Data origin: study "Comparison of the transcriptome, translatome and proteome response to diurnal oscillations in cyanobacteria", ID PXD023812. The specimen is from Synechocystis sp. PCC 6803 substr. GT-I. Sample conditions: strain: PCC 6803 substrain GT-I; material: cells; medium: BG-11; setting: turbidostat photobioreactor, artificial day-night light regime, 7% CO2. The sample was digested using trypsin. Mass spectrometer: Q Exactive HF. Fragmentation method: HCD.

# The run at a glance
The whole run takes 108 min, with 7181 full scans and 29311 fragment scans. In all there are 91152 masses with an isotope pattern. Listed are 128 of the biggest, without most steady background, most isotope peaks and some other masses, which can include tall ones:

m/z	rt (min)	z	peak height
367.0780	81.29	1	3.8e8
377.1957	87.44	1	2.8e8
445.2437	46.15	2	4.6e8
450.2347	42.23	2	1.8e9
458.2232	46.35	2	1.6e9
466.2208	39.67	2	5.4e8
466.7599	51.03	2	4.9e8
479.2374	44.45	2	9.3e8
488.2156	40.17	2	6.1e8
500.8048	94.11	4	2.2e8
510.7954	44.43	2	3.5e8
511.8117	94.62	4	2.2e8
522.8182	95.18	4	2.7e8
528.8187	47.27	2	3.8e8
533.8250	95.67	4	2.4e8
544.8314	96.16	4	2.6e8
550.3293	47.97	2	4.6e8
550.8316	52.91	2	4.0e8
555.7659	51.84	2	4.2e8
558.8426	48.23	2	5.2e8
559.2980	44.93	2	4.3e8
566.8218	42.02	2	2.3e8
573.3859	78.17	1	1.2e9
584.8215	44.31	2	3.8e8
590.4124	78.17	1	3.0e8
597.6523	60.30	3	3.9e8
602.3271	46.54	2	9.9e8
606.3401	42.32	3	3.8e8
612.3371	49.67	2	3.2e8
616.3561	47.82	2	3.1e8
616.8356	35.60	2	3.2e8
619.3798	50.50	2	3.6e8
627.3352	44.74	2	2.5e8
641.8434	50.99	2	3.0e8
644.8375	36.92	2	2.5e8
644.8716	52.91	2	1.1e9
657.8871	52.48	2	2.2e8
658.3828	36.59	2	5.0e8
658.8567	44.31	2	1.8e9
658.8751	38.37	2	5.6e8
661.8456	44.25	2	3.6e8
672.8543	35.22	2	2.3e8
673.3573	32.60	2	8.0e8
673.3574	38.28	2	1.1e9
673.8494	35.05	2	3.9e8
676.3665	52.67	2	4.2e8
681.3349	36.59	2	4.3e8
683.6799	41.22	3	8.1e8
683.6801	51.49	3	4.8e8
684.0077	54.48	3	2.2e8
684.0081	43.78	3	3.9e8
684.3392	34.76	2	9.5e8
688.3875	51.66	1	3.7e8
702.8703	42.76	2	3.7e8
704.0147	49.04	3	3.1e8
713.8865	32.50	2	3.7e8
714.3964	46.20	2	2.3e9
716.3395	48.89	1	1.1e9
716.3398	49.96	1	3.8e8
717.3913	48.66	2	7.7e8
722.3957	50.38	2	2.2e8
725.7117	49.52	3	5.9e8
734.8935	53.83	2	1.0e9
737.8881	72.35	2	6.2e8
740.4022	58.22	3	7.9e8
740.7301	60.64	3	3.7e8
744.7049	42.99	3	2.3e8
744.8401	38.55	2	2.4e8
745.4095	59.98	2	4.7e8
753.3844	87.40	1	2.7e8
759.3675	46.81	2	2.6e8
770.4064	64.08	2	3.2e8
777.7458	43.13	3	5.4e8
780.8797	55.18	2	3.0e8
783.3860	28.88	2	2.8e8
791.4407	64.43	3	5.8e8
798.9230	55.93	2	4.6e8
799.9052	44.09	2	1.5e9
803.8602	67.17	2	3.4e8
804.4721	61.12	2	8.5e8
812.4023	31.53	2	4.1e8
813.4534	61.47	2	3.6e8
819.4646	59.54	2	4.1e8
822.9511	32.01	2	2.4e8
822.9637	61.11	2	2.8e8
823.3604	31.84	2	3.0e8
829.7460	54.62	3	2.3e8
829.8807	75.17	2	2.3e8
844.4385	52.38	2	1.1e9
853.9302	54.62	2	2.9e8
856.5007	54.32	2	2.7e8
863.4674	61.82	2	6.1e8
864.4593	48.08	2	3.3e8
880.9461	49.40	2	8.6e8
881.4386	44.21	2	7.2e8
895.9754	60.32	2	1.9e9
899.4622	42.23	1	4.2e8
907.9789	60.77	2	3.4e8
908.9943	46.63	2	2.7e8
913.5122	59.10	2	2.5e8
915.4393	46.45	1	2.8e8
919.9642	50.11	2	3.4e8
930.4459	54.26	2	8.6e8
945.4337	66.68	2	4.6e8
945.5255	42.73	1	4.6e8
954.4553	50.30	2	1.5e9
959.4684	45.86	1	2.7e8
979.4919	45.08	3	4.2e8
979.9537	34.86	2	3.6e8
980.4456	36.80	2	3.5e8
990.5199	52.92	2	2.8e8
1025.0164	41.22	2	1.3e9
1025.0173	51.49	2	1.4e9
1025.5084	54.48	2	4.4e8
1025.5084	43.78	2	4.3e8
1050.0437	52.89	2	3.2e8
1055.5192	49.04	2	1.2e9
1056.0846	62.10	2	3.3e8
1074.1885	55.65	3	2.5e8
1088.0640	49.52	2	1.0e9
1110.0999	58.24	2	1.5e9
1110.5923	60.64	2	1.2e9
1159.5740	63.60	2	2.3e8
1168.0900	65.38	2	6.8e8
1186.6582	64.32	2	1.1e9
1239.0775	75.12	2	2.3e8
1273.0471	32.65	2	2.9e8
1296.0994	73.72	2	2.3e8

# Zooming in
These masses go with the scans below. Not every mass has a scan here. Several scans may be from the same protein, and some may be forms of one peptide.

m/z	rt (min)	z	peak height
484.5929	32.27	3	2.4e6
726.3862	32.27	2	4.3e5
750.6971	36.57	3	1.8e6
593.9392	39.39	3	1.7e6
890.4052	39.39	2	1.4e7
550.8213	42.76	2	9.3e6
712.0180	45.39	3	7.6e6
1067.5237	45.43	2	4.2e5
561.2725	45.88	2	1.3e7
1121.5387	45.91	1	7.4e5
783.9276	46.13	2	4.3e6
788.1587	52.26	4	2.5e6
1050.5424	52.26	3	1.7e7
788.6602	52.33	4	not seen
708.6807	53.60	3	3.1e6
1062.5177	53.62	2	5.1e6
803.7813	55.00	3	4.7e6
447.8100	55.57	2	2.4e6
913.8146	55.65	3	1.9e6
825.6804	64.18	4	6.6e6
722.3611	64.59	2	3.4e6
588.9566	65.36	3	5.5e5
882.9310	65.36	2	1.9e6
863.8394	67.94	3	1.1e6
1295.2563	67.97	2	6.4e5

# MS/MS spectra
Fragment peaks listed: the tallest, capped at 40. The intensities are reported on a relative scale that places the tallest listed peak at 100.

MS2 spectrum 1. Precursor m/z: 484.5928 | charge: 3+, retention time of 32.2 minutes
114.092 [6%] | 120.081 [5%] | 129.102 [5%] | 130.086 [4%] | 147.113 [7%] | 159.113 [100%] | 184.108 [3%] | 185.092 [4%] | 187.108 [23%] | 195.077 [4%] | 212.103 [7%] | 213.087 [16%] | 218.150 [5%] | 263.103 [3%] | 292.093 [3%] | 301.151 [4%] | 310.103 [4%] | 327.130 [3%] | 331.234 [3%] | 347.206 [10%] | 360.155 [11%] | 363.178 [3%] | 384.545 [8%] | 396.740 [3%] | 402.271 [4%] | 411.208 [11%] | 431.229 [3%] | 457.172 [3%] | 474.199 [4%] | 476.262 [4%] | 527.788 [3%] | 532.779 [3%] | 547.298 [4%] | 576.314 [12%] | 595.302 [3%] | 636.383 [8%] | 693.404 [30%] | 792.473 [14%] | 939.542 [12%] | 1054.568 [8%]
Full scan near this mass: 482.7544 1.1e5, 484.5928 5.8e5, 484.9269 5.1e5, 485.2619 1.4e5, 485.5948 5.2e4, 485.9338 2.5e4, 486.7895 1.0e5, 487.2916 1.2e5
Matches:
1. SVNPDFVGPHALAK 99%
Protein: Fumarate reductase iron-sulfur subunit (sdhB, P73723)
Ion assignments:
114.092 [6%] "n/a" | 120.081 [5%] "immonium F" | 129.102 [5%] "y1-H2O+" | 130.086 [4%] "y1-NH3+" | 147.113 [7%] "y1+" | 159.113 [100%] "a2+" | 184.108 [3%] "internal NP-CO" | 185.092 [4%] "internal PD-CO" | 187.108 [23%] "b2+" | 195.077 [4%] "n/a" | 212.103 [7%] "internal NP" | 213.087 [16%] "internal PD" | 218.150 [5%] "y2+" | 263.103 [3%] "internal DF" | 292.093 [3%] "n/a" | 301.151 [4%] "b3+" | 310.103 [4%] "n/a" | 327.130 [3%] "internal NPD" | 331.234 [3%] "y3+" | 347.206 [10%] "y7++" | 360.155 [11%] "internal PDF" | 363.178 [3%] "internal GPHA" | 384.545 [8%] "y11+++" | 396.740 [3%] "y8++" | 402.271 [4%] "y4+" | 411.208 [11%] "n/a" | 431.229 [3%] "n/a" | 457.172 [3%] "n/a" | 474.199 [4%] "internal NPDF" | 476.262 [4%] "n/a" | 527.788 [3%] "y10++" | 532.779 [3%] "n/a" | 547.298 [4%] "n/a" | 576.314 [12%] "y11++" | 595.302 [3%] "n/a" | 636.383 [8%] "y6+" | 693.404 [30%] "y7+" | 792.473 [14%] "y8+" | 939.542 [12%] "y9+" | 1054.568 [8%] "y10+"

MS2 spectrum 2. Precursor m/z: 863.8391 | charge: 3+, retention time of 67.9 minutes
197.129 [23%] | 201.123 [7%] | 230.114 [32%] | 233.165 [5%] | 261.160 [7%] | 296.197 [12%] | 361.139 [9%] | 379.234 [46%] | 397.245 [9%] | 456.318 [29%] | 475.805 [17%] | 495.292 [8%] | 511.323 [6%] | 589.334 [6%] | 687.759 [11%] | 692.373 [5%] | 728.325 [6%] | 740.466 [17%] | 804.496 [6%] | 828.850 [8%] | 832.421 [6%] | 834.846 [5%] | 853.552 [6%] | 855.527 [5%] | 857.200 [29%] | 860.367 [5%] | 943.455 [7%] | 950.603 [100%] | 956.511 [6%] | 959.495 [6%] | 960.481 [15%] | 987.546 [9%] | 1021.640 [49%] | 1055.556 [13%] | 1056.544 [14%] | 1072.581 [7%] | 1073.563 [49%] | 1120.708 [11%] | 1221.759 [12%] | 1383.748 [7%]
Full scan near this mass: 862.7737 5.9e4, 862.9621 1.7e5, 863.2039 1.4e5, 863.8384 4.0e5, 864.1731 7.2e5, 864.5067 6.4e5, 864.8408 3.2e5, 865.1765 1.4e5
Matches:
1. LFTQVNEAGIPVVTVAPLGNLPVIK 99%
Protein: Fumarate reductase iron-sulfur subunit (sdhB, P73723)
Ion assignments:
197.129 [23%] "internal PV" | 201.123 [7%] "internal VT" | 230.114 [32%] "internal TQ" | 233.165 [5%] "a2+" | 261.160 [7%] "b2+" | 296.197 [12%] "internal PVV" | 361.139 [9%] "n/a" | 379.234 [46%] "n/a" | 397.245 [9%] "internal PVVT" | 456.318 [29%] "y4+" | 475.805 [17%] "y9++" | 495.292 [8%] "internal PLGNL" | 511.323 [6%] "y10++" | 589.334 [6%] "b5+" | 687.759 [11%] "n/a" | 692.373 [5%] "n/a" | 728.325 [6%] "n/a" | 740.466 [17%] "y7+" | 804.496 [6%] "n/a" | 828.850 [8%] "n/a" | 832.421 [6%] "b7+" | 834.846 [5%] "n/a" | 853.552 [6%] "y8+" | 855.527 [5%] "n/a" | 857.200 [29%] "n/a" | 860.367 [5%] "n/a" | 943.455 [7%] "b9-NH3+" | 950.603 [100%] "y9+" | 956.511 [6%] "n/a" | 959.495 [6%] "n/a" | 960.481 [15%] "b9+" | 987.546 [9%] "n/a" | 1021.640 [49%] "y10+" | 1055.556 [13%] "b10-H2O+" | 1056.544 [14%] "b10-NH3+" | 1072.581 [7%] "n/a" | 1073.563 [49%] "b10+" | 1120.708 [11%] "y11+" | 1221.759 [12%] "y12+" | 1383.748 [7%] "n/a"

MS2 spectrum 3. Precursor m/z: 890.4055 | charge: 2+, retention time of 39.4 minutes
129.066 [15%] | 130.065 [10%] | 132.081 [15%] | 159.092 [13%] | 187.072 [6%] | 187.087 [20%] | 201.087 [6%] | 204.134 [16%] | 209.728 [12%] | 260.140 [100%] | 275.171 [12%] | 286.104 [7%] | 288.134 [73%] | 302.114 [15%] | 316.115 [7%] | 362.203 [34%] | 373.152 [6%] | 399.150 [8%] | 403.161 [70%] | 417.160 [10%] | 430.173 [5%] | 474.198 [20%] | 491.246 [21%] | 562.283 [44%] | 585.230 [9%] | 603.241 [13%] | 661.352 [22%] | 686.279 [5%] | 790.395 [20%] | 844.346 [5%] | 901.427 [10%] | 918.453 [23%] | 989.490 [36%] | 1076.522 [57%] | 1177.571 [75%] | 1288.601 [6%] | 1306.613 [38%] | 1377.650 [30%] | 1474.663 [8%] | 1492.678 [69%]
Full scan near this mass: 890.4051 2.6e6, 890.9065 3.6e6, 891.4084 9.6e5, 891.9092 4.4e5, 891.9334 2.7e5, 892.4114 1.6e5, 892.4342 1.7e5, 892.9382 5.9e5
Matches:
1. TWDAETSAQEVAESAGK 99%
Protein: Metalloprotease slr1322 (slr1322, P74002)
Ion assignments:
129.066 [15%] "internal AG" | 130.065 [10%] "n/a" | 132.081 [15%] "n/a" | 159.092 [13%] "immonium W" | 187.072 [6%] "internal DA" | 187.087 [20%] "n/a" | 201.087 [6%] "internal AE" | 204.134 [16%] "y2+" | 209.728 [12%] "n/a" | 260.140 [100%] "a2+" | 275.171 [12%] "y3+" | 286.104 [7%] "n/a" | 288.134 [73%] "b2+" | 302.114 [15%] "internal WD" | 316.115 [7%] "internal DAE" | 362.203 [34%] "y4+" | 373.152 [6%] "internal WDA" | 399.150 [8%] "n/a" | 403.161 [70%] "b3+" | 417.160 [10%] "internal DAET" | 430.173 [5%] "n/a" | 474.198 [20%] "b4+" | 491.246 [21%] "y5+" | 562.283 [44%] "y6+" | 585.230 [9%] "b5-H2O+" | 603.241 [13%] "b5+" | 661.352 [22%] "y7+" | 686.279 [5%] "b6-H2O+" | 790.395 [20%] "y8+" | 844.346 [5%] "b8-H2O+" | 901.427 [10%] "y9-NH3+" | 918.453 [23%] "y9+" | 989.490 [36%] "y10+" | 1076.522 [57%] "y11+" | 1177.571 [75%] "y12+" | 1288.601 [6%] "y13-H2O+" | 1306.613 [38%] "y13+" | 1377.650 [30%] "y14+" | 1474.663 [8%] "y15-H2O+" | 1492.678 [69%] "y15+"

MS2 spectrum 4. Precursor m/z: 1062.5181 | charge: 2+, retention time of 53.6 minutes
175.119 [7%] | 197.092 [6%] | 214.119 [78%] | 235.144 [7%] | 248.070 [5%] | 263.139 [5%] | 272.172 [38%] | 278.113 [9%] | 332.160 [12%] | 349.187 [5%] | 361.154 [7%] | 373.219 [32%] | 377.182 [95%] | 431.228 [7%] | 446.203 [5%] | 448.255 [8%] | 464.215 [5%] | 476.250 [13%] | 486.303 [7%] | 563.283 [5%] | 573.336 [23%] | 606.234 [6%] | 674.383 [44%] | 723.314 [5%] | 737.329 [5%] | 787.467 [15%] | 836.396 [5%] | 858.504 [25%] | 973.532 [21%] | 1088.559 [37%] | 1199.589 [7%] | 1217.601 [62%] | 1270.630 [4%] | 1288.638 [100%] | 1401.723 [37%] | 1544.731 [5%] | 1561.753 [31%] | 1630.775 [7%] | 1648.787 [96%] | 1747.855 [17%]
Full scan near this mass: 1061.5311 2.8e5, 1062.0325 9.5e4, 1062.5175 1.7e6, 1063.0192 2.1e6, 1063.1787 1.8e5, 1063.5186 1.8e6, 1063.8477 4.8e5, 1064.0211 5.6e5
Matches:
1. VNYVSC[Carbamidomethyl]LAEDDAITSLTPR 99%
Protein: Metalloprotease slr1322 (slr1322, P74002)
Ion assignments:
175.119 [7%] "y1+" | 197.092 [6%] "b2-NH3+" | 214.119 [78%] "b2+" | 235.144 [7%] "internal YV-CO" | 248.070 [5%] "internal SC[Carbamidomethyl]" | 263.139 [5%] "internal YV" | 272.172 [38%] "y2+" | 278.113 [9%] "internal NY" | 332.160 [12%] "n/a" | 349.187 [5%] "a3+" | 361.154 [7%] "internal SC[Carbamidomethyl]L" | 373.219 [32%] "y3+" | 377.182 [95%] "b3+" | 431.228 [7%] "n/a" | 446.203 [5%] "n/a" | 448.255 [8%] "a4+" | 464.215 [5%] "internal NYVS" | 476.250 [13%] "b4+" | 486.303 [7%] "y4+" | 563.283 [5%] "b5+" | 573.336 [23%] "y5+" | 606.234 [6%] "n/a" | 674.383 [44%] "y6+" | 723.314 [5%] "b6+" | 737.329 [5%] "n/a" | 787.467 [15%] "y7+" | 836.396 [5%] "b7+" | 858.504 [25%] "y8+" | 973.532 [21%] "y9+" | 1088.559 [37%] "y10+" | 1199.589 [7%] "y11-H2O+" | 1217.601 [62%] "y11+" | 1270.630 [4%] "y12-H2O+" | 1288.638 [100%] "y12+" | 1401.723 [37%] "y13+" | 1544.731 [5%] "y14-NH3+" | 1561.753 [31%] "y14+" | 1630.775 [7%] "y15-H2O+" | 1648.787 [96%] "y15+" | 1747.855 [17%] "y16+"

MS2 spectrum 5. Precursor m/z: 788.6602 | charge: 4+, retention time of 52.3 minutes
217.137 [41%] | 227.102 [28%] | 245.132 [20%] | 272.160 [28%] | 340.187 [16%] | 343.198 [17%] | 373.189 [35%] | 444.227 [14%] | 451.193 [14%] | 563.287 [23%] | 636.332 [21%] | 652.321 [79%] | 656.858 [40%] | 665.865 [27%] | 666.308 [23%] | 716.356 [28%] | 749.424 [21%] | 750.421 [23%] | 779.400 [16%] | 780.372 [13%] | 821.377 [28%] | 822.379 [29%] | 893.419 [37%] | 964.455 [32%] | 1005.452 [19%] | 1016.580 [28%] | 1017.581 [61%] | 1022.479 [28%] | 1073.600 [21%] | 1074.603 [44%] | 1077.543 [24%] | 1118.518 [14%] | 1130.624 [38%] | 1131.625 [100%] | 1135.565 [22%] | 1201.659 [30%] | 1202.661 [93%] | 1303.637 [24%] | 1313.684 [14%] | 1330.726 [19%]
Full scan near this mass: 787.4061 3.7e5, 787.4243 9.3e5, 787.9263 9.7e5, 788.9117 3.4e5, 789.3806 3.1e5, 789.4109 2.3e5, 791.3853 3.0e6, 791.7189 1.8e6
Matches:
1. SAIAYGVRPVVGTTGLSEQQIQDLGDFAEK isolated at M+2 60%
2. something else 40%
Protein: 4-hydroxy-tetrahydrodipicolinate reductase (dapB, P72642), if the peptide is right
Ion assignments:
217.137 [41%] "n/a" | 227.102 [28%] "n/a" | 245.132 [20%] "n/a" | 272.160 [28%] "b3+" | 340.187 [16%] "n/a" | 343.198 [17%] "b4+" | 373.189 [35%] "n/a" | 444.227 [14%] "n/a" | 451.193 [14%] "n/a" | 563.287 [23%] "b6+" | 636.332 [21%] "n/a" | 652.321 [79%] "n/a" | 656.858 [40%] "n/a" | 665.865 [27%] "n/a" | 666.308 [23%] "y6+" | 716.356 [28%] "n/a" | 749.424 [21%] "n/a" | 750.421 [23%] "n/a" | 779.400 [16%] "y7+" | 780.372 [13%] "n/a" | 821.377 [28%] "n/a" | 822.379 [29%] "n/a" | 893.419 [37%] "n/a" | 964.455 [32%] "n/a" | 1005.452 [19%] "y9-NH3+" | 1016.580 [28%] "n/a" | 1017.581 [61%] "n/a" | 1022.479 [28%] "y9+" | 1073.600 [21%] "n/a" | 1074.603 [44%] "n/a" | 1077.543 [24%] "n/a" | 1118.518 [14%] "n/a" | 1130.624 [38%] "n/a" | 1131.625 [100%] "n/a" | 1135.565 [22%] "y10+" | 1201.659 [30%] "n/a" | 1202.661 [93%] "n/a" | 1303.637 [24%] "n/a" | 1313.684 [14%] "y25-H2O++" | 1330.726 [19%] "n/a"

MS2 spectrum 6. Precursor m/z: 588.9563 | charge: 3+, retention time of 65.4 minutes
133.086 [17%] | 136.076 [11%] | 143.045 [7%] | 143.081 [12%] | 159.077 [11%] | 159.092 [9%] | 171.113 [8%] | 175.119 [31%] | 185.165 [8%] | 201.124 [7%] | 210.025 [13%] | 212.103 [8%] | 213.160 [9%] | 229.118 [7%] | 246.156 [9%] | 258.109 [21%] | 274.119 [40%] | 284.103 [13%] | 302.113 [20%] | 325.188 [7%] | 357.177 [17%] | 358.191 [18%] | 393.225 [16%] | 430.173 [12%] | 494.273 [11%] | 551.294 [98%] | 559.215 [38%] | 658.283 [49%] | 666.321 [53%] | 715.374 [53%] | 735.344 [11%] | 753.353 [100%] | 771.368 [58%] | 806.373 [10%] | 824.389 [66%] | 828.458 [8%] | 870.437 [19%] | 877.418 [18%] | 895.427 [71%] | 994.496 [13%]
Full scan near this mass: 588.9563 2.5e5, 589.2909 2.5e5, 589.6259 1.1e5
Matches:
1. DWQEVLVAASDGTFAR 99%
Protein: Metalloprotease slr1322 (slr1322, P74002)
Ion assignments:
133.086 [17%] "n/a" | 136.076 [11%] "n/a" | 143.045 [7%] "n/a" | 143.081 [12%] "internal AA" | 159.077 [11%] "internal AS" | 159.092 [9%] "immonium W" | 171.113 [8%] "internal VA" | 175.119 [31%] "y1+" | 185.165 [8%] "internal VL-CO" | 201.124 [7%] "internal EV-CO" | 210.025 [13%] "n/a" | 212.103 [8%] "n/a" | 213.160 [9%] "internal VL" | 229.118 [7%] "internal EV" | 246.156 [9%] "y2+" | 258.109 [21%] "internal QE" | 274.119 [40%] "a2+" | 284.103 [13%] "b2-H2O+" | 302.113 [20%] "b2+" | 325.188 [7%] "n/a" | 357.177 [17%] "internal QEV" | 358.191 [18%] "n/a" | 393.225 [16%] "y3+" | 430.173 [12%] "b3+" | 494.273 [11%] "y4+" | 551.294 [98%] "y5+" | 559.215 [38%] "b4+" | 658.283 [49%] "b5+" | 666.321 [53%] "y6+" | 715.374 [53%] "n/a" | 735.344 [11%] "y7-H2O+" | 753.353 [100%] "y7+" | 771.368 [58%] "b6+" | 806.373 [10%] "y8-H2O+" | 824.389 [66%] "y8+" | 828.458 [8%] "n/a" | 870.437 [19%] "b7+" | 877.418 [18%] "y9-H2O+" | 895.427 [71%] "y9+" | 994.496 [13%] "y10+"

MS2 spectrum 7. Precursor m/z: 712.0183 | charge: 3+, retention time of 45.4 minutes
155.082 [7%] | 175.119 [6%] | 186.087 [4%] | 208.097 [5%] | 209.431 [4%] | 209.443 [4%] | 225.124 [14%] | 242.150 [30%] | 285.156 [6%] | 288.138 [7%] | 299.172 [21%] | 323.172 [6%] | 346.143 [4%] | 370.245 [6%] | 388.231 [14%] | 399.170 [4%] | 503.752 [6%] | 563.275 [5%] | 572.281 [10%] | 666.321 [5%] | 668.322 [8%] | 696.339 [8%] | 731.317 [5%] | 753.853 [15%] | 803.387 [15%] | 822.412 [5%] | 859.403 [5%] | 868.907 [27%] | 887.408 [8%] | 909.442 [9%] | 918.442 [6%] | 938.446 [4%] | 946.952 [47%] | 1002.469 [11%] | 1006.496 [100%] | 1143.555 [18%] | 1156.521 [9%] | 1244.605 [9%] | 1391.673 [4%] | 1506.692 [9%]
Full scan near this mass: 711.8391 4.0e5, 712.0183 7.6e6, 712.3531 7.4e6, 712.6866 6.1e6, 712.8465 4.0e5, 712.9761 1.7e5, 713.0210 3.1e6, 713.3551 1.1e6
Matches:
1. IQGVMVDFTHPSGVYDNVR 99%
Protein: 4-hydroxy-tetrahydrodipicolinate reductase (dapB, P72642)
Ion assignments:
155.082 [7%] "n/a" | 175.119 [6%] "y1+" | 186.087 [4%] "internal QG" | 208.097 [5%] "n/a" | 209.431 [4%] "n/a" | 209.443 [4%] "n/a" | 225.124 [14%] "b2-NH3+" | 242.150 [30%] "b2+" | 285.156 [6%] "internal QGV" | 288.138 [7%] "internal GVM" | 299.172 [21%] "b3+" | 323.172 [6%] "n/a" | 346.143 [4%] "internal MVD" | 370.245 [6%] "n/a" | 388.231 [14%] "y3+" | 399.170 [4%] "n/a" | 503.752 [6%] "y9++" | 563.275 [5%] "y10-H2O++" | 572.281 [10%] "y10++" | 666.321 [5%] "y5+" | 668.322 [8%] "n/a" | 696.339 [8%] "y12++" | 731.317 [5%] "n/a" | 753.853 [15%] "y13++" | 803.387 [15%] "y14++" | 822.412 [5%] "y7+" | 859.403 [5%] "n/a" | 868.907 [27%] "y15++" | 887.408 [8%] "n/a" | 909.442 [9%] "y8+" | 918.442 [6%] "y16++" | 938.446 [4%] "y17-NH3++" | 946.952 [47%] "y17++" | 1002.469 [11%] "y18-NH3++" | 1006.496 [100%] "y9+" | 1143.555 [18%] "y10+" | 1156.521 [9%] "n/a" | 1244.605 [9%] "y11+" | 1391.673 [4%] "y12+" | 1506.692 [9%] "y13+"

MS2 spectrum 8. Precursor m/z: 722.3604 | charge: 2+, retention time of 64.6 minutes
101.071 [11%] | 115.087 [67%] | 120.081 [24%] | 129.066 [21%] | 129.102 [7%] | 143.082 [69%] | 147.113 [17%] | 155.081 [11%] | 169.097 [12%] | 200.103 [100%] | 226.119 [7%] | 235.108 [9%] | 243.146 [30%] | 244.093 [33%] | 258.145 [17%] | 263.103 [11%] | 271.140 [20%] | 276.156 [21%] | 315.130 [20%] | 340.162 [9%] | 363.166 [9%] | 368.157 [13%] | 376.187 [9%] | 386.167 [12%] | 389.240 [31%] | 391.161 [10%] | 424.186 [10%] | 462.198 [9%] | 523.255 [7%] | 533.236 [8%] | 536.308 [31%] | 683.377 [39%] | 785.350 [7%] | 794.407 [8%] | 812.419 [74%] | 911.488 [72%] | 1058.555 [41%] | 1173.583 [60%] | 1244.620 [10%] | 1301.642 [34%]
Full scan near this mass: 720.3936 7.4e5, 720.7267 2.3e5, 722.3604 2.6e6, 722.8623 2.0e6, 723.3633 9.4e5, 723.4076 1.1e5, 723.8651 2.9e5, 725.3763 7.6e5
Matches:
1. AAGADFVEFFLEK 99%
Protein: Metalloprotease slr1322 (slr1322, P74002)
Ion assignments:
101.071 [11%] "internal AG-CO" | 115.087 [67%] "a2+" | 120.081 [24%] "immonium F" | 129.066 [21%] "internal AG" | 129.102 [7%] "y1-H2O+" | 143.082 [69%] "b2+" | 147.113 [17%] "y1+" | 155.081 [11%] "n/a" | 169.097 [12%] "n/a" | 200.103 [100%] "b3+" | 226.119 [7%] "n/a" | 235.108 [9%] "internal DF-CO" | 243.146 [30%] "a4+" | 244.093 [33%] "internal GAD" | 258.145 [17%] "y2-H2O+" | 263.103 [11%] "internal DF" | 271.140 [20%] "b4+" | 276.156 [21%] "y2+" | 315.130 [20%] "internal AGAD" | 340.162 [9%] "n/a" | 363.166 [9%] "n/a" | 368.157 [13%] "b5-H2O+" | 376.187 [9%] "internal FVE" | 386.167 [12%] "b5+" | 389.240 [31%] "y3+" | 391.161 [10%] "internal GADF" | 424.186 [10%] "internal EFF" | 462.198 [9%] "n/a" | 523.255 [7%] "internal FVEF" | 533.236 [8%] "b6+" | 536.308 [31%] "y4+" | 683.377 [39%] "y5+" | 785.350 [7%] "n/a" | 794.407 [8%] "y6-H2O+" | 812.419 [74%] "y6+" | 911.488 [72%] "y7+" | 1058.555 [41%] "y8+" | 1173.583 [60%] "y9+" | 1244.620 [10%] "y10+" | 1301.642 [34%] "y11+"

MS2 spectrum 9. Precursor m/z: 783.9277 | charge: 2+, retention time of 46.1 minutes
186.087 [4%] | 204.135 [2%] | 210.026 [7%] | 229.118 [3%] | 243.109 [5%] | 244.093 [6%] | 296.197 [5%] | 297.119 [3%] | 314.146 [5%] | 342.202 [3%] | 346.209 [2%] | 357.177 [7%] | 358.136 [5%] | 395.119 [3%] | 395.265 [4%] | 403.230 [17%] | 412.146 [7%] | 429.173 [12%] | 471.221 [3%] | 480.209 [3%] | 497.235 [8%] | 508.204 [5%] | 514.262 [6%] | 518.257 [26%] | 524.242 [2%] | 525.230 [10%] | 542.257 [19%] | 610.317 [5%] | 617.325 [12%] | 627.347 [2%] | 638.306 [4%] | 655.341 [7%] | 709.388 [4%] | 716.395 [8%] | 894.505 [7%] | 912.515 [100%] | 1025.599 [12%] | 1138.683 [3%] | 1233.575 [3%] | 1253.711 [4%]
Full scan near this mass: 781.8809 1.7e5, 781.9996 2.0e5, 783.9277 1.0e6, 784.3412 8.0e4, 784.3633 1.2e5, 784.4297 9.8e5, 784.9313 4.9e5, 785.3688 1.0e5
Matches:
1. ANQDLIPVVVN[Deamidated]GAAGK 99%
Protein: 4-hydroxy-tetrahydrodipicolinate reductase (dapB, P72642)
Ion assignments:
186.087 [4%] "b2+" | 204.135 [2%] "y2+" | 210.026 [7%] "n/a" | 229.118 [3%] "internal DL" | 243.109 [5%] "internal NQ" | 244.093 [6%] "internal QD" | 296.197 [5%] "internal PVV" | 297.119 [3%] "b3-NH3+" | 314.146 [5%] "b3+" | 342.202 [3%] "internal DLI" | 346.209 [2%] "y4+" | 357.177 [7%] "internal QDL" | 358.136 [5%] "internal NQD" | 395.119 [3%] "n/a" | 395.265 [4%] "internal PVVV" | 403.230 [17%] "y5+" | 412.146 [7%] "b4-NH3+" | 429.173 [12%] "b4+" | 471.221 [3%] "internal NQDL" | 480.209 [3%] "n/a" | 497.235 [8%] "n/a" | 508.204 [5%] "n/a" | 514.262 [6%] "a5+" | 518.257 [26%] "y6+" | 524.242 [2%] "b5-H2O+" | 525.230 [10%] "b5-NH3+" | 542.257 [19%] "b5+" | 610.317 [5%] "n/a" | 617.325 [12%] "y7+" | 627.347 [2%] "a6+" | 638.306 [4%] "n/a" | 655.341 [7%] "b6+" | 709.388 [4%] "n/a" | 716.395 [8%] "y8+" | 894.505 [7%] "n/a" | 912.515 [100%] "y10+" | 1025.599 [12%] "y11+" | 1138.683 [3%] "y12+" | 1233.575 [3%] "n/a" | 1253.711 [4%] "y13+"

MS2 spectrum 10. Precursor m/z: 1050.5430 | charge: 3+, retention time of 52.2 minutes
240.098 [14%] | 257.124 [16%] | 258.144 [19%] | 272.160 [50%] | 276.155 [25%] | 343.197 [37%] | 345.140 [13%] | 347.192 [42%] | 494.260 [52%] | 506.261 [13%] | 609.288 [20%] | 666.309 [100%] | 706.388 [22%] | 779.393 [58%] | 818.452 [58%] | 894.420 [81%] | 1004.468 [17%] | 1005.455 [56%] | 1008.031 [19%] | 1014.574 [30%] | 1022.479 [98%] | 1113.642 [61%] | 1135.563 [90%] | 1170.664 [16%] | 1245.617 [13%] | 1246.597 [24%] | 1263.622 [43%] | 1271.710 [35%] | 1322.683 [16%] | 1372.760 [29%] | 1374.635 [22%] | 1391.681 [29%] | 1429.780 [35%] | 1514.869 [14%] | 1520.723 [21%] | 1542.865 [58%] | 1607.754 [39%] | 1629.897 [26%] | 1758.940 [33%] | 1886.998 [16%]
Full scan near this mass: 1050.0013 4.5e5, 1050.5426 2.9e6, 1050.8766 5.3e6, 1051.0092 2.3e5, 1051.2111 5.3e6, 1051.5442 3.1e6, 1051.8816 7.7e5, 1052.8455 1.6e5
Matches:
1. SAIAYGVRPVVGTTGLSEQQIQDLGDFAEK 99%
Protein: 4-hydroxy-tetrahydrodipicolinate reductase (dapB, P72642)
Ion assignments:
240.098 [14%] "n/a" | 257.124 [16%] "internal QQ" | 258.144 [19%] "y2-H2O+" | 272.160 [50%] "b3+" | 276.155 [25%] "y2+" | 343.197 [37%] "b4+" | 345.140 [13%] "internal SEQ" | 347.192 [42%] "y3+" | 494.260 [52%] "y4+" | 506.261 [13%] "b5+" | 609.288 [20%] "y5+" | 666.309 [100%] "y6+" | 706.388 [22%] "b15-H2O++" | 779.393 [58%] "y7+" | 818.452 [58%] "b8+" | 894.420 [81%] "y8+" | 1004.468 [17%] "y9-H2O+" | 1005.455 [56%] "y9-NH3+" | 1008.031 [19%] "b20++" | 1014.574 [30%] "b10+" | 1022.479 [98%] "y9+" | 1113.642 [61%] "b11+" | 1135.563 [90%] "y10+" | 1170.664 [16%] "b12+" | 1245.617 [13%] "y11-H2O+" | 1246.597 [24%] "y11-NH3+" | 1263.622 [43%] "y11+" | 1271.710 [35%] "b13+" | 1322.683 [16%] "y25++" | 1372.760 [29%] "b14+" | 1374.635 [22%] "n/a" | 1391.681 [29%] "y12+" | 1429.780 [35%] "b15+" | 1514.869 [14%] "a16+" | 1520.723 [21%] "y13+" | 1542.865 [58%] "b16+" | 1607.754 [39%] "y14+" | 1629.897 [26%] "b17+" | 1758.940 [33%] "b18+" | 1886.998 [16%] "b19+"

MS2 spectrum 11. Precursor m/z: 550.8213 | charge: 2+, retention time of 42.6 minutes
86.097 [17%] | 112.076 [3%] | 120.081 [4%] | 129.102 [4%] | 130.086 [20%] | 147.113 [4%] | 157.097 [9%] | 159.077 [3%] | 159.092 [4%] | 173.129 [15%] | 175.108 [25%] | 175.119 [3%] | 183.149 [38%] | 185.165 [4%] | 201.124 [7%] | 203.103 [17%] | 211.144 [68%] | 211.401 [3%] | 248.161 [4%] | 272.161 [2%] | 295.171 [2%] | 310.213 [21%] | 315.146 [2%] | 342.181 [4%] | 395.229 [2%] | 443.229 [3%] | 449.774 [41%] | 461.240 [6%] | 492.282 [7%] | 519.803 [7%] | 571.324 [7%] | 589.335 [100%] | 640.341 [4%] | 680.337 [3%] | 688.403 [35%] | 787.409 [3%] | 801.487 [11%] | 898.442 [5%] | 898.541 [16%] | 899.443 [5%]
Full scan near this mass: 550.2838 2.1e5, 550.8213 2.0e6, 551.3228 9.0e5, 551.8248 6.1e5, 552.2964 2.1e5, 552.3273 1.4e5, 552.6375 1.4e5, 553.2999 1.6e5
Matches:
1. TTPLVPPFTK 99%
Protein: Sll0781 protein (sll0781, Q55953)
Ion assignments:
86.097 [17%] "immonium L/I" | 112.076 [3%] "n/a" | 120.081 [4%] "immonium F" | 129.102 [4%] "y1-H2O+" | 130.086 [20%] "y1-NH3+" | 147.113 [4%] "y1+" | 157.097 [9%] "n/a" | 159.077 [3%] "n/a" | 159.092 [4%] "n/a" | 173.129 [15%] "n/a" | 175.108 [25%] "a2+" | 175.119 [3%] "n/a" | 183.149 [38%] "internal PL-CO" | 185.165 [4%] "n/a" | 201.124 [7%] "n/a" | 203.103 [17%] "b2+" | 211.144 [68%] "internal PL" | 211.401 [3%] "n/a" | 248.161 [4%] "y2+" | 272.161 [2%] "a3+" | 295.171 [2%] "y5++" | 310.213 [21%] "internal PLV" | 315.146 [2%] "n/a" | 342.181 [4%] "internal PPF" | 395.229 [2%] "y3+" | 443.229 [3%] "internal PPFT" | 449.774 [41%] "y8++" | 461.240 [6%] "n/a" | 492.282 [7%] "y4+" | 519.803 [7%] "n/a" | 571.324 [7%] "y5-H2O+" | 589.335 [100%] "y5+" | 640.341 [4%] "n/a" | 680.337 [3%] "n/a" | 688.403 [35%] "y6+" | 787.409 [3%] "n/a" | 801.487 [11%] "y7+" | 898.442 [5%] "n/a" | 898.541 [16%] "y8+" | 899.443 [5%] "n/a"

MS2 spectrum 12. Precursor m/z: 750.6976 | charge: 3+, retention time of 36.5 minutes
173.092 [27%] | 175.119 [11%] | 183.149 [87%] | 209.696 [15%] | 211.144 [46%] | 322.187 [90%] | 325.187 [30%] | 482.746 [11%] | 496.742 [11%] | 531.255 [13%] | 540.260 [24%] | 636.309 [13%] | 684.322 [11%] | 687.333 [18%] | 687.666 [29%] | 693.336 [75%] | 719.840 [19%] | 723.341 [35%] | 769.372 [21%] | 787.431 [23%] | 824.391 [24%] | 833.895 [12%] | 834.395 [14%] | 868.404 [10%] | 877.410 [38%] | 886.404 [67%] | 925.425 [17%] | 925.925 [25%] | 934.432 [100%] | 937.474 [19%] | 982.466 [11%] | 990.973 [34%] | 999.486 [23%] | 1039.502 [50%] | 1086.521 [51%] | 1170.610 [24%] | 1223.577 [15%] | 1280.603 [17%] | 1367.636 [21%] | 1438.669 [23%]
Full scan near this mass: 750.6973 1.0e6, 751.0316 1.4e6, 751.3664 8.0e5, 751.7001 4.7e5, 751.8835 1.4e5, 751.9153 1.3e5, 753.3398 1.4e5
Matches:
1. TAPLNSEVASGHSIYSAQDFR 99%
Protein: Sll0596 protein (sll0596, Q55852)
Ion assignments:
173.092 [27%] "b2+" | 175.119 [11%] "y1+" | 183.149 [87%] "internal PL-CO" | 209.696 [15%] "n/a" | 211.144 [46%] "internal PL" | 322.187 [90%] "y2+" | 325.187 [30%] "internal PLN" | 482.746 [11%] "n/a" | 496.742 [11%] "n/a" | 531.255 [13%] "n/a" | 540.260 [24%] "n/a" | 636.309 [13%] "y5+" | 684.322 [11%] "y12++" | 687.333 [18%] "n/a" | 687.666 [29%] "n/a" | 693.336 [75%] "y19+++" | 719.840 [19%] "y13++" | 723.341 [35%] "y6+" | 769.372 [21%] "y14++" | 787.431 [23%] "n/a" | 824.391 [24%] "n/a" | 833.895 [12%] "y15++" | 834.395 [14%] "y15++ 13C" | 868.404 [10%] "n/a" | 877.410 [38%] "y16++" | 886.404 [67%] "y7+" | 925.425 [17%] "y17-H2O++" | 925.925 [25%] "y17-NH3++" | 934.432 [100%] "y17++" | 937.474 [19%] "n/a" | 982.466 [11%] "y8-NH3+" | 990.973 [34%] "y18++" | 999.486 [23%] "y8+" | 1039.502 [50%] "y19++" | 1086.521 [51%] "y9+" | 1170.610 [24%] "n/a" | 1223.577 [15%] "y10+" | 1280.603 [17%] "y11+" | 1367.636 [21%] "y12+" | 1438.669 [23%] "y13+"

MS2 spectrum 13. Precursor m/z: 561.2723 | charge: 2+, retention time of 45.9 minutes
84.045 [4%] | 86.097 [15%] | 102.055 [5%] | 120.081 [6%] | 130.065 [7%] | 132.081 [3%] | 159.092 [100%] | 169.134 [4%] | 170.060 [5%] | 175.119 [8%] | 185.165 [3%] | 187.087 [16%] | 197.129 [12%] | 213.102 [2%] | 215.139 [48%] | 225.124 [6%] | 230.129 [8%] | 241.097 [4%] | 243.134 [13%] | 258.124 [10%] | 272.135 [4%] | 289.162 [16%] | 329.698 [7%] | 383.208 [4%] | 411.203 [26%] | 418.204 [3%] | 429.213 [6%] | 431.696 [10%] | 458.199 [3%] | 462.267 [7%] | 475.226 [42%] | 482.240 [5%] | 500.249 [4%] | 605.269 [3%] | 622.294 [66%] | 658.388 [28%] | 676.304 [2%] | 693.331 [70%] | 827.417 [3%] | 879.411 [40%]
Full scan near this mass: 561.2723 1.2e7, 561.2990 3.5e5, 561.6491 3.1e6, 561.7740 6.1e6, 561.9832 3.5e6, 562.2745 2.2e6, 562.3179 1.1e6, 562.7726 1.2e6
Matches:
1. ELWAFGENR 99%
Protein: Sll0781 protein (sll0781, Q55953)
Ion assignments:
84.045 [4%] "immonium E-H2O" | 86.097 [15%] "immonium L/I" | 102.055 [5%] "a1+" | 120.081 [6%] "immonium F" | 130.065 [7%] "n/a" | 132.081 [3%] "n/a" | 159.092 [100%] "immonium W" | 169.134 [4%] "n/a" | 170.060 [5%] "n/a" | 175.119 [8%] "y1+" | 185.165 [3%] "n/a" | 187.087 [16%] "n/a" | 197.129 [12%] "n/a" | 213.102 [2%] "n/a" | 215.139 [48%] "a2+" | 225.124 [6%] "b2-H2O+" | 230.129 [8%] "internal WA-CO" | 241.097 [4%] "n/a" | 243.134 [13%] "b2+" | 258.124 [10%] "internal WA" | 272.135 [4%] "y2-NH3+" | 289.162 [16%] "y2+" | 329.698 [7%] "n/a" | 383.208 [4%] "n/a" | 411.203 [26%] "b3-H2O+" | 418.204 [3%] "y3+" | 429.213 [6%] "b3+" | 431.696 [10%] "y7-NH3++" | 458.199 [3%] "y4-NH3+" | 462.267 [7%] "n/a" | 475.226 [42%] "y4+" | 482.240 [5%] "b4-H2O+" | 500.249 [4%] "b4+" | 605.269 [3%] "y5-NH3+" | 622.294 [66%] "y5+" | 658.388 [28%] "n/a" | 676.304 [2%] "y6-NH3+" | 693.331 [70%] "y6+" | 827.417 [3%] "n/a" | 879.411 [40%] "y7+"

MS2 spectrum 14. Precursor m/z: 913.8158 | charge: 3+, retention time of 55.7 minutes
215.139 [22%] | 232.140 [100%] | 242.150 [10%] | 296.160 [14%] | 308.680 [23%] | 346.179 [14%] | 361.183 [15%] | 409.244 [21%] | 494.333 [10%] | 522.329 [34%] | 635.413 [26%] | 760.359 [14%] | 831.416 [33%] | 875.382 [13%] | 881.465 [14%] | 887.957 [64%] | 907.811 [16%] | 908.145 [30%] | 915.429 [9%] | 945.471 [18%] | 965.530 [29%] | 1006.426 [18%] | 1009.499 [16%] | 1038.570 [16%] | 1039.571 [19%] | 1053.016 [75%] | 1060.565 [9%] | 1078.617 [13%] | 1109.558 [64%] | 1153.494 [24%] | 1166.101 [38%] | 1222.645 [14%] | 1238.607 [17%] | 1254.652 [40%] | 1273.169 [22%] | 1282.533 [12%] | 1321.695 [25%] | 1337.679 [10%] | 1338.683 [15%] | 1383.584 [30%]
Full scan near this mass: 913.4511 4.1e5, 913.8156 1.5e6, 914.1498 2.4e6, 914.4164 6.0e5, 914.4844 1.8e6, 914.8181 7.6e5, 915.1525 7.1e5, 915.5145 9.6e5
Matches:
1. PPTLLLSQDLPSLNYTTPGDRLDGR 99%
Protein: Metalloprotease slr1322 (slr1322, P74002)
Ion assignments:
215.139 [22%] "internal TL" | 232.140 [100%] "y2+" | 242.150 [10%] "n/a" | 296.160 [14%] "b3+" | 308.680 [23%] "y5++" | 346.179 [14%] "n/a" | 361.183 [15%] "n/a" | 409.244 [21%] "b4+" | 494.333 [10%] "a5+" | 522.329 [34%] "b5+" | 635.413 [26%] "b6+" | 760.359 [14%] "n/a" | 831.416 [33%] "y15++" | 875.382 [13%] "n/a" | 881.465 [14%] "y24+++" | 887.957 [64%] "y16++" | 907.811 [16%] "precursor-H2O+++" | 908.145 [30%] "precursor-NH3+++" | 915.429 [9%] "n/a" | 945.471 [18%] "y17++" | 965.530 [29%] "b9+" | 1006.426 [18%] "n/a" | 1009.499 [16%] "y18++" | 1038.570 [16%] "n/a" | 1039.571 [19%] "n/a" | 1053.016 [75%] "y19++" | 1060.565 [9%] "n/a" | 1078.617 [13%] "b10+" | 1109.558 [64%] "y20++" | 1153.494 [24%] "n/a" | 1166.101 [38%] "y21++" | 1222.645 [14%] "y22++" | 1238.607 [17%] "n/a" | 1254.652 [40%] "b23++" | 1273.169 [22%] "y23++" | 1282.533 [12%] "n/a" | 1321.695 [25%] "y24++" | 1337.679 [10%] "n/a" | 1338.683 [15%] "n/a" | 1383.584 [30%] "n/a"

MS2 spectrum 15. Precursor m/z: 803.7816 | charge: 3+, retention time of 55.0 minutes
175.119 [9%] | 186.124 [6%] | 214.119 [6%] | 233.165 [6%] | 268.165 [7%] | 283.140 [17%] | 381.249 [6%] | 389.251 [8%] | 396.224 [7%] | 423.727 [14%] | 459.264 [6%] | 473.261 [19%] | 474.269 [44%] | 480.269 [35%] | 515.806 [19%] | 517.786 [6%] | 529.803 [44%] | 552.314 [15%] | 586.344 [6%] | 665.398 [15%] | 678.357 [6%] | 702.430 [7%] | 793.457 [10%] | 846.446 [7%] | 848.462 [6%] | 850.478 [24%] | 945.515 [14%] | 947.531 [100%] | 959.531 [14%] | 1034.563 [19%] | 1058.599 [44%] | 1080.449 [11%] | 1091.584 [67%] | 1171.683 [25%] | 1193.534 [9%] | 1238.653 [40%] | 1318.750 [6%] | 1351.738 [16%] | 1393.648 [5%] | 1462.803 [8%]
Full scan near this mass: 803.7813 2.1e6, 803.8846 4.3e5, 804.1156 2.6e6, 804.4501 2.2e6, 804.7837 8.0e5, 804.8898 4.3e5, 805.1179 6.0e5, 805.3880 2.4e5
Matches:
1. LPGLIAHQEVLFGSPGQLYTIR 99%
Protein: 4-hydroxy-tetrahydrodipicolinate reductase (dapB, P72642)
Ion assignments:
175.119 [9%] "y1+" | 186.124 [6%] "y3-H2O++" | 214.119 [6%] "n/a" | 233.165 [6%] "n/a" | 268.165 [7%] "b3+" | 283.140 [17%] "internal PGQ" | 381.249 [6%] "b4+" | 389.251 [8%] "y3+" | 396.224 [7%] "internal PGQL" | 423.727 [14%] "n/a" | 459.264 [6%] "n/a" | 473.261 [19%] "n/a" | 474.269 [44%] "y8++" | 480.269 [35%] "b9++" | 515.806 [19%] "n/a" | 517.786 [6%] "y9++" | 529.803 [44%] "b10++" | 552.314 [15%] "y4+" | 586.344 [6%] "b11++" | 665.398 [15%] "y5+" | 678.357 [6%] "n/a" | 702.430 [7%] "b7+" | 793.457 [10%] "y6+" | 846.446 [7%] "n/a" | 848.462 [6%] "n/a" | 850.478 [24%] "y7+" | 945.515 [14%] "n/a" | 947.531 [100%] "y8+" | 959.531 [14%] "b9+" | 1034.563 [19%] "y9+" | 1058.599 [44%] "b10+" | 1080.449 [11%] "n/a" | 1091.584 [67%] "y10+" | 1171.683 [25%] "b11+" | 1193.534 [9%] "n/a" | 1238.653 [40%] "y11+" | 1318.750 [6%] "b12+" | 1351.738 [16%] "y12+" | 1393.648 [5%] "n/a" | 1462.803 [8%] "b14+"

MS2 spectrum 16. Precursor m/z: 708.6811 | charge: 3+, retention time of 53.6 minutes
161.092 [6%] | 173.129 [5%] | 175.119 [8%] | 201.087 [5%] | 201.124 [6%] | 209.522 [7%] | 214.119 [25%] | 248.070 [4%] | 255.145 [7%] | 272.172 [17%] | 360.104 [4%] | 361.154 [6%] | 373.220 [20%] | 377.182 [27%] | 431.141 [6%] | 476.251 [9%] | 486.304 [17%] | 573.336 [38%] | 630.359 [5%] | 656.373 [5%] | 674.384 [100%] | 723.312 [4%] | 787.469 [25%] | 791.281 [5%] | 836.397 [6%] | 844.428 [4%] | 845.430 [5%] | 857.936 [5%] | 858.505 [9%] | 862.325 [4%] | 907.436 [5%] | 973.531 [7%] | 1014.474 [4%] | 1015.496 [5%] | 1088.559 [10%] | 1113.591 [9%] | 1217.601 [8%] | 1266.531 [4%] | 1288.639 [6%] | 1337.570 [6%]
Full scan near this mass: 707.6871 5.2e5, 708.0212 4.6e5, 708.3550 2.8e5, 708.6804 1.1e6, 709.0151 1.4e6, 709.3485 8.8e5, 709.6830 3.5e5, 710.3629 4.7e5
The same neutral mass as scan 4, at another charge and at about the same time. The peaks in common include scan 4's y5+, y6+, y7+, y8+, y9+, y10+, y11+ and y12+.
Matches:
1. VNYVSC[Carbamidomethyl]LAEDDAITSLTPR 99%
Protein: Metalloprotease slr1322 (slr1322, P74002)
Ion assignments:
161.092 [6%] "n/a" | 173.129 [5%] "internal SL-CO" | 175.119 [8%] "y1+" | 201.087 [5%] "internal AE" | 201.124 [6%] "internal SL" | 209.522 [7%] "n/a" | 214.119 [25%] "b2+" | 248.070 [4%] "internal SC[Carbamidomethyl]" | 255.145 [7%] "y2-NH3+" | 272.172 [17%] "y2+" | 360.104 [4%] "internal EDD" | 361.154 [6%] "internal SC[Carbamidomethyl]L" | 373.220 [20%] "y3+" | 377.182 [27%] "b3+" | 431.141 [6%] "internal AEDD" | 476.251 [9%] "b4+" | 486.304 [17%] "y4+" | 573.336 [38%] "y5+" | 630.359 [5%] "n/a" | 656.373 [5%] "y6-H2O+" | 674.384 [100%] "y6+" | 723.312 [4%] "b6+" | 787.469 [25%] "y7+" | 791.281 [5%] "n/a" | 836.397 [6%] "b7+" | 844.428 [4%] "n/a" | 845.430 [5%] "n/a" | 857.936 [5%] "n/a" | 858.505 [9%] "y8+" | 862.325 [4%] "n/a" | 907.436 [5%] "b8+" | 973.531 [7%] "y9+" | 1014.474 [4%] "n/a" | 1015.496 [5%] "n/a" | 1088.559 [10%] "y10+" | 1113.591 [9%] "n/a" | 1217.601 [8%] "y11+" | 1266.531 [4%] "b11+" | 1288.639 [6%] "y12+" | 1337.570 [6%] "b12+"

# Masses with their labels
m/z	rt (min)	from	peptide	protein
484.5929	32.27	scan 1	SVNPDFVGPHALAK	sdhB
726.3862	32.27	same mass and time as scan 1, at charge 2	SVNPDFVGPHALAK	sdhB
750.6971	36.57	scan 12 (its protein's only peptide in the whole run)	TAPLNSEVASGHSIYSAQDFR	Sll0596 protein (Q55852) (rests on one peptide)
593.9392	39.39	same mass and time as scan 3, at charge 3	TWDAETSAQEVAESAGK	slr1322
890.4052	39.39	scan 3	TWDAETSAQEVAESAGK	slr1322
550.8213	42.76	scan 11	TTPLVPPFTK	Sll0781 protein (Q55953)
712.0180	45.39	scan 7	IQGVMVDFTHPSGVYDNVR	dapB
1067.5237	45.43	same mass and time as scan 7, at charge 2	IQGVMVDFTHPSGVYDNVR	dapB
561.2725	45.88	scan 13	ELWAFGENR	Sll0781 protein (Q55953)
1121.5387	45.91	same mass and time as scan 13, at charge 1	ELWAFGENR	Sll0781 protein (Q55953)
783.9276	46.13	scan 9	ANQDLIPVVVN[Deamidated]GAAGK	dapB
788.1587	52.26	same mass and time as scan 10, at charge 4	SAIAYGVRPVVGTTGLSEQQIQDLGDFAEK	dapB
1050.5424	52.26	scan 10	SAIAYGVRPVVGTTGLSEQQIQDLGDFAEK	dapB
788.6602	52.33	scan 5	SAIAYGVRPVVGTTGLSEQQIQDLGDFAEK isolated at M+2 (uncertain)	dapB, if the peptide is right
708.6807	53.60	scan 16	VNYVSC[Carbamidomethyl]LAEDDAITSLTPR	slr1322
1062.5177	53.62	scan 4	VNYVSC[Carbamidomethyl]LAEDDAITSLTPR	slr1322
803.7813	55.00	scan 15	LPGLIAHQEVLFGSPGQLYTIR	dapB
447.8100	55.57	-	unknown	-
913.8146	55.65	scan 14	PPTLLLSQDLPSLNYTTPGDRLDGR	slr1322
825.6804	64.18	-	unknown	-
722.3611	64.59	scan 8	AAGADFVEFFLEK	slr1322
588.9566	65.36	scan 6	DWQEVLVAASDGTFAR	slr1322
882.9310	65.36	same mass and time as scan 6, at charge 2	DWQEVLVAASDGTFAR	slr1322
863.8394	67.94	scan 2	LFTQVNEAGIPVVTVAPLGNLPVIK	sdhB
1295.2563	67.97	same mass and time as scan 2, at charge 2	LFTQVNEAGIPVVTVAPLGNLPVIK	sdhB

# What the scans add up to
- Scans 1 and 2: 2 peptides of Fumarate reductase iron-sulfur subunit (sdhB, P73723). These scans cover residues 82-106 and 168-181 of its 331 residues.
- Scans 3, 4, 6, 8, 14 and 16: 5 peptides of Metalloprotease slr1322 (slr1322, P74002). These scans cover residues 2-26, 40-71, 179-194 and 232-248 of its 489 residues.
- Scans 7, 9, 10 and 15: 4 peptides of 4-hydroxy-tetrahydrodipicolinate reductase (dapB, P72642). These scans cover residues 2-17, 78-126 and 220-241 of its 275 residues. Scan 5 may belong here too.
- Scans 11 and 13: 2 peptides of Sll0781 protein (sll0781, Q55953). These scans cover residues 2-11 and 75-83 of its 155 residues.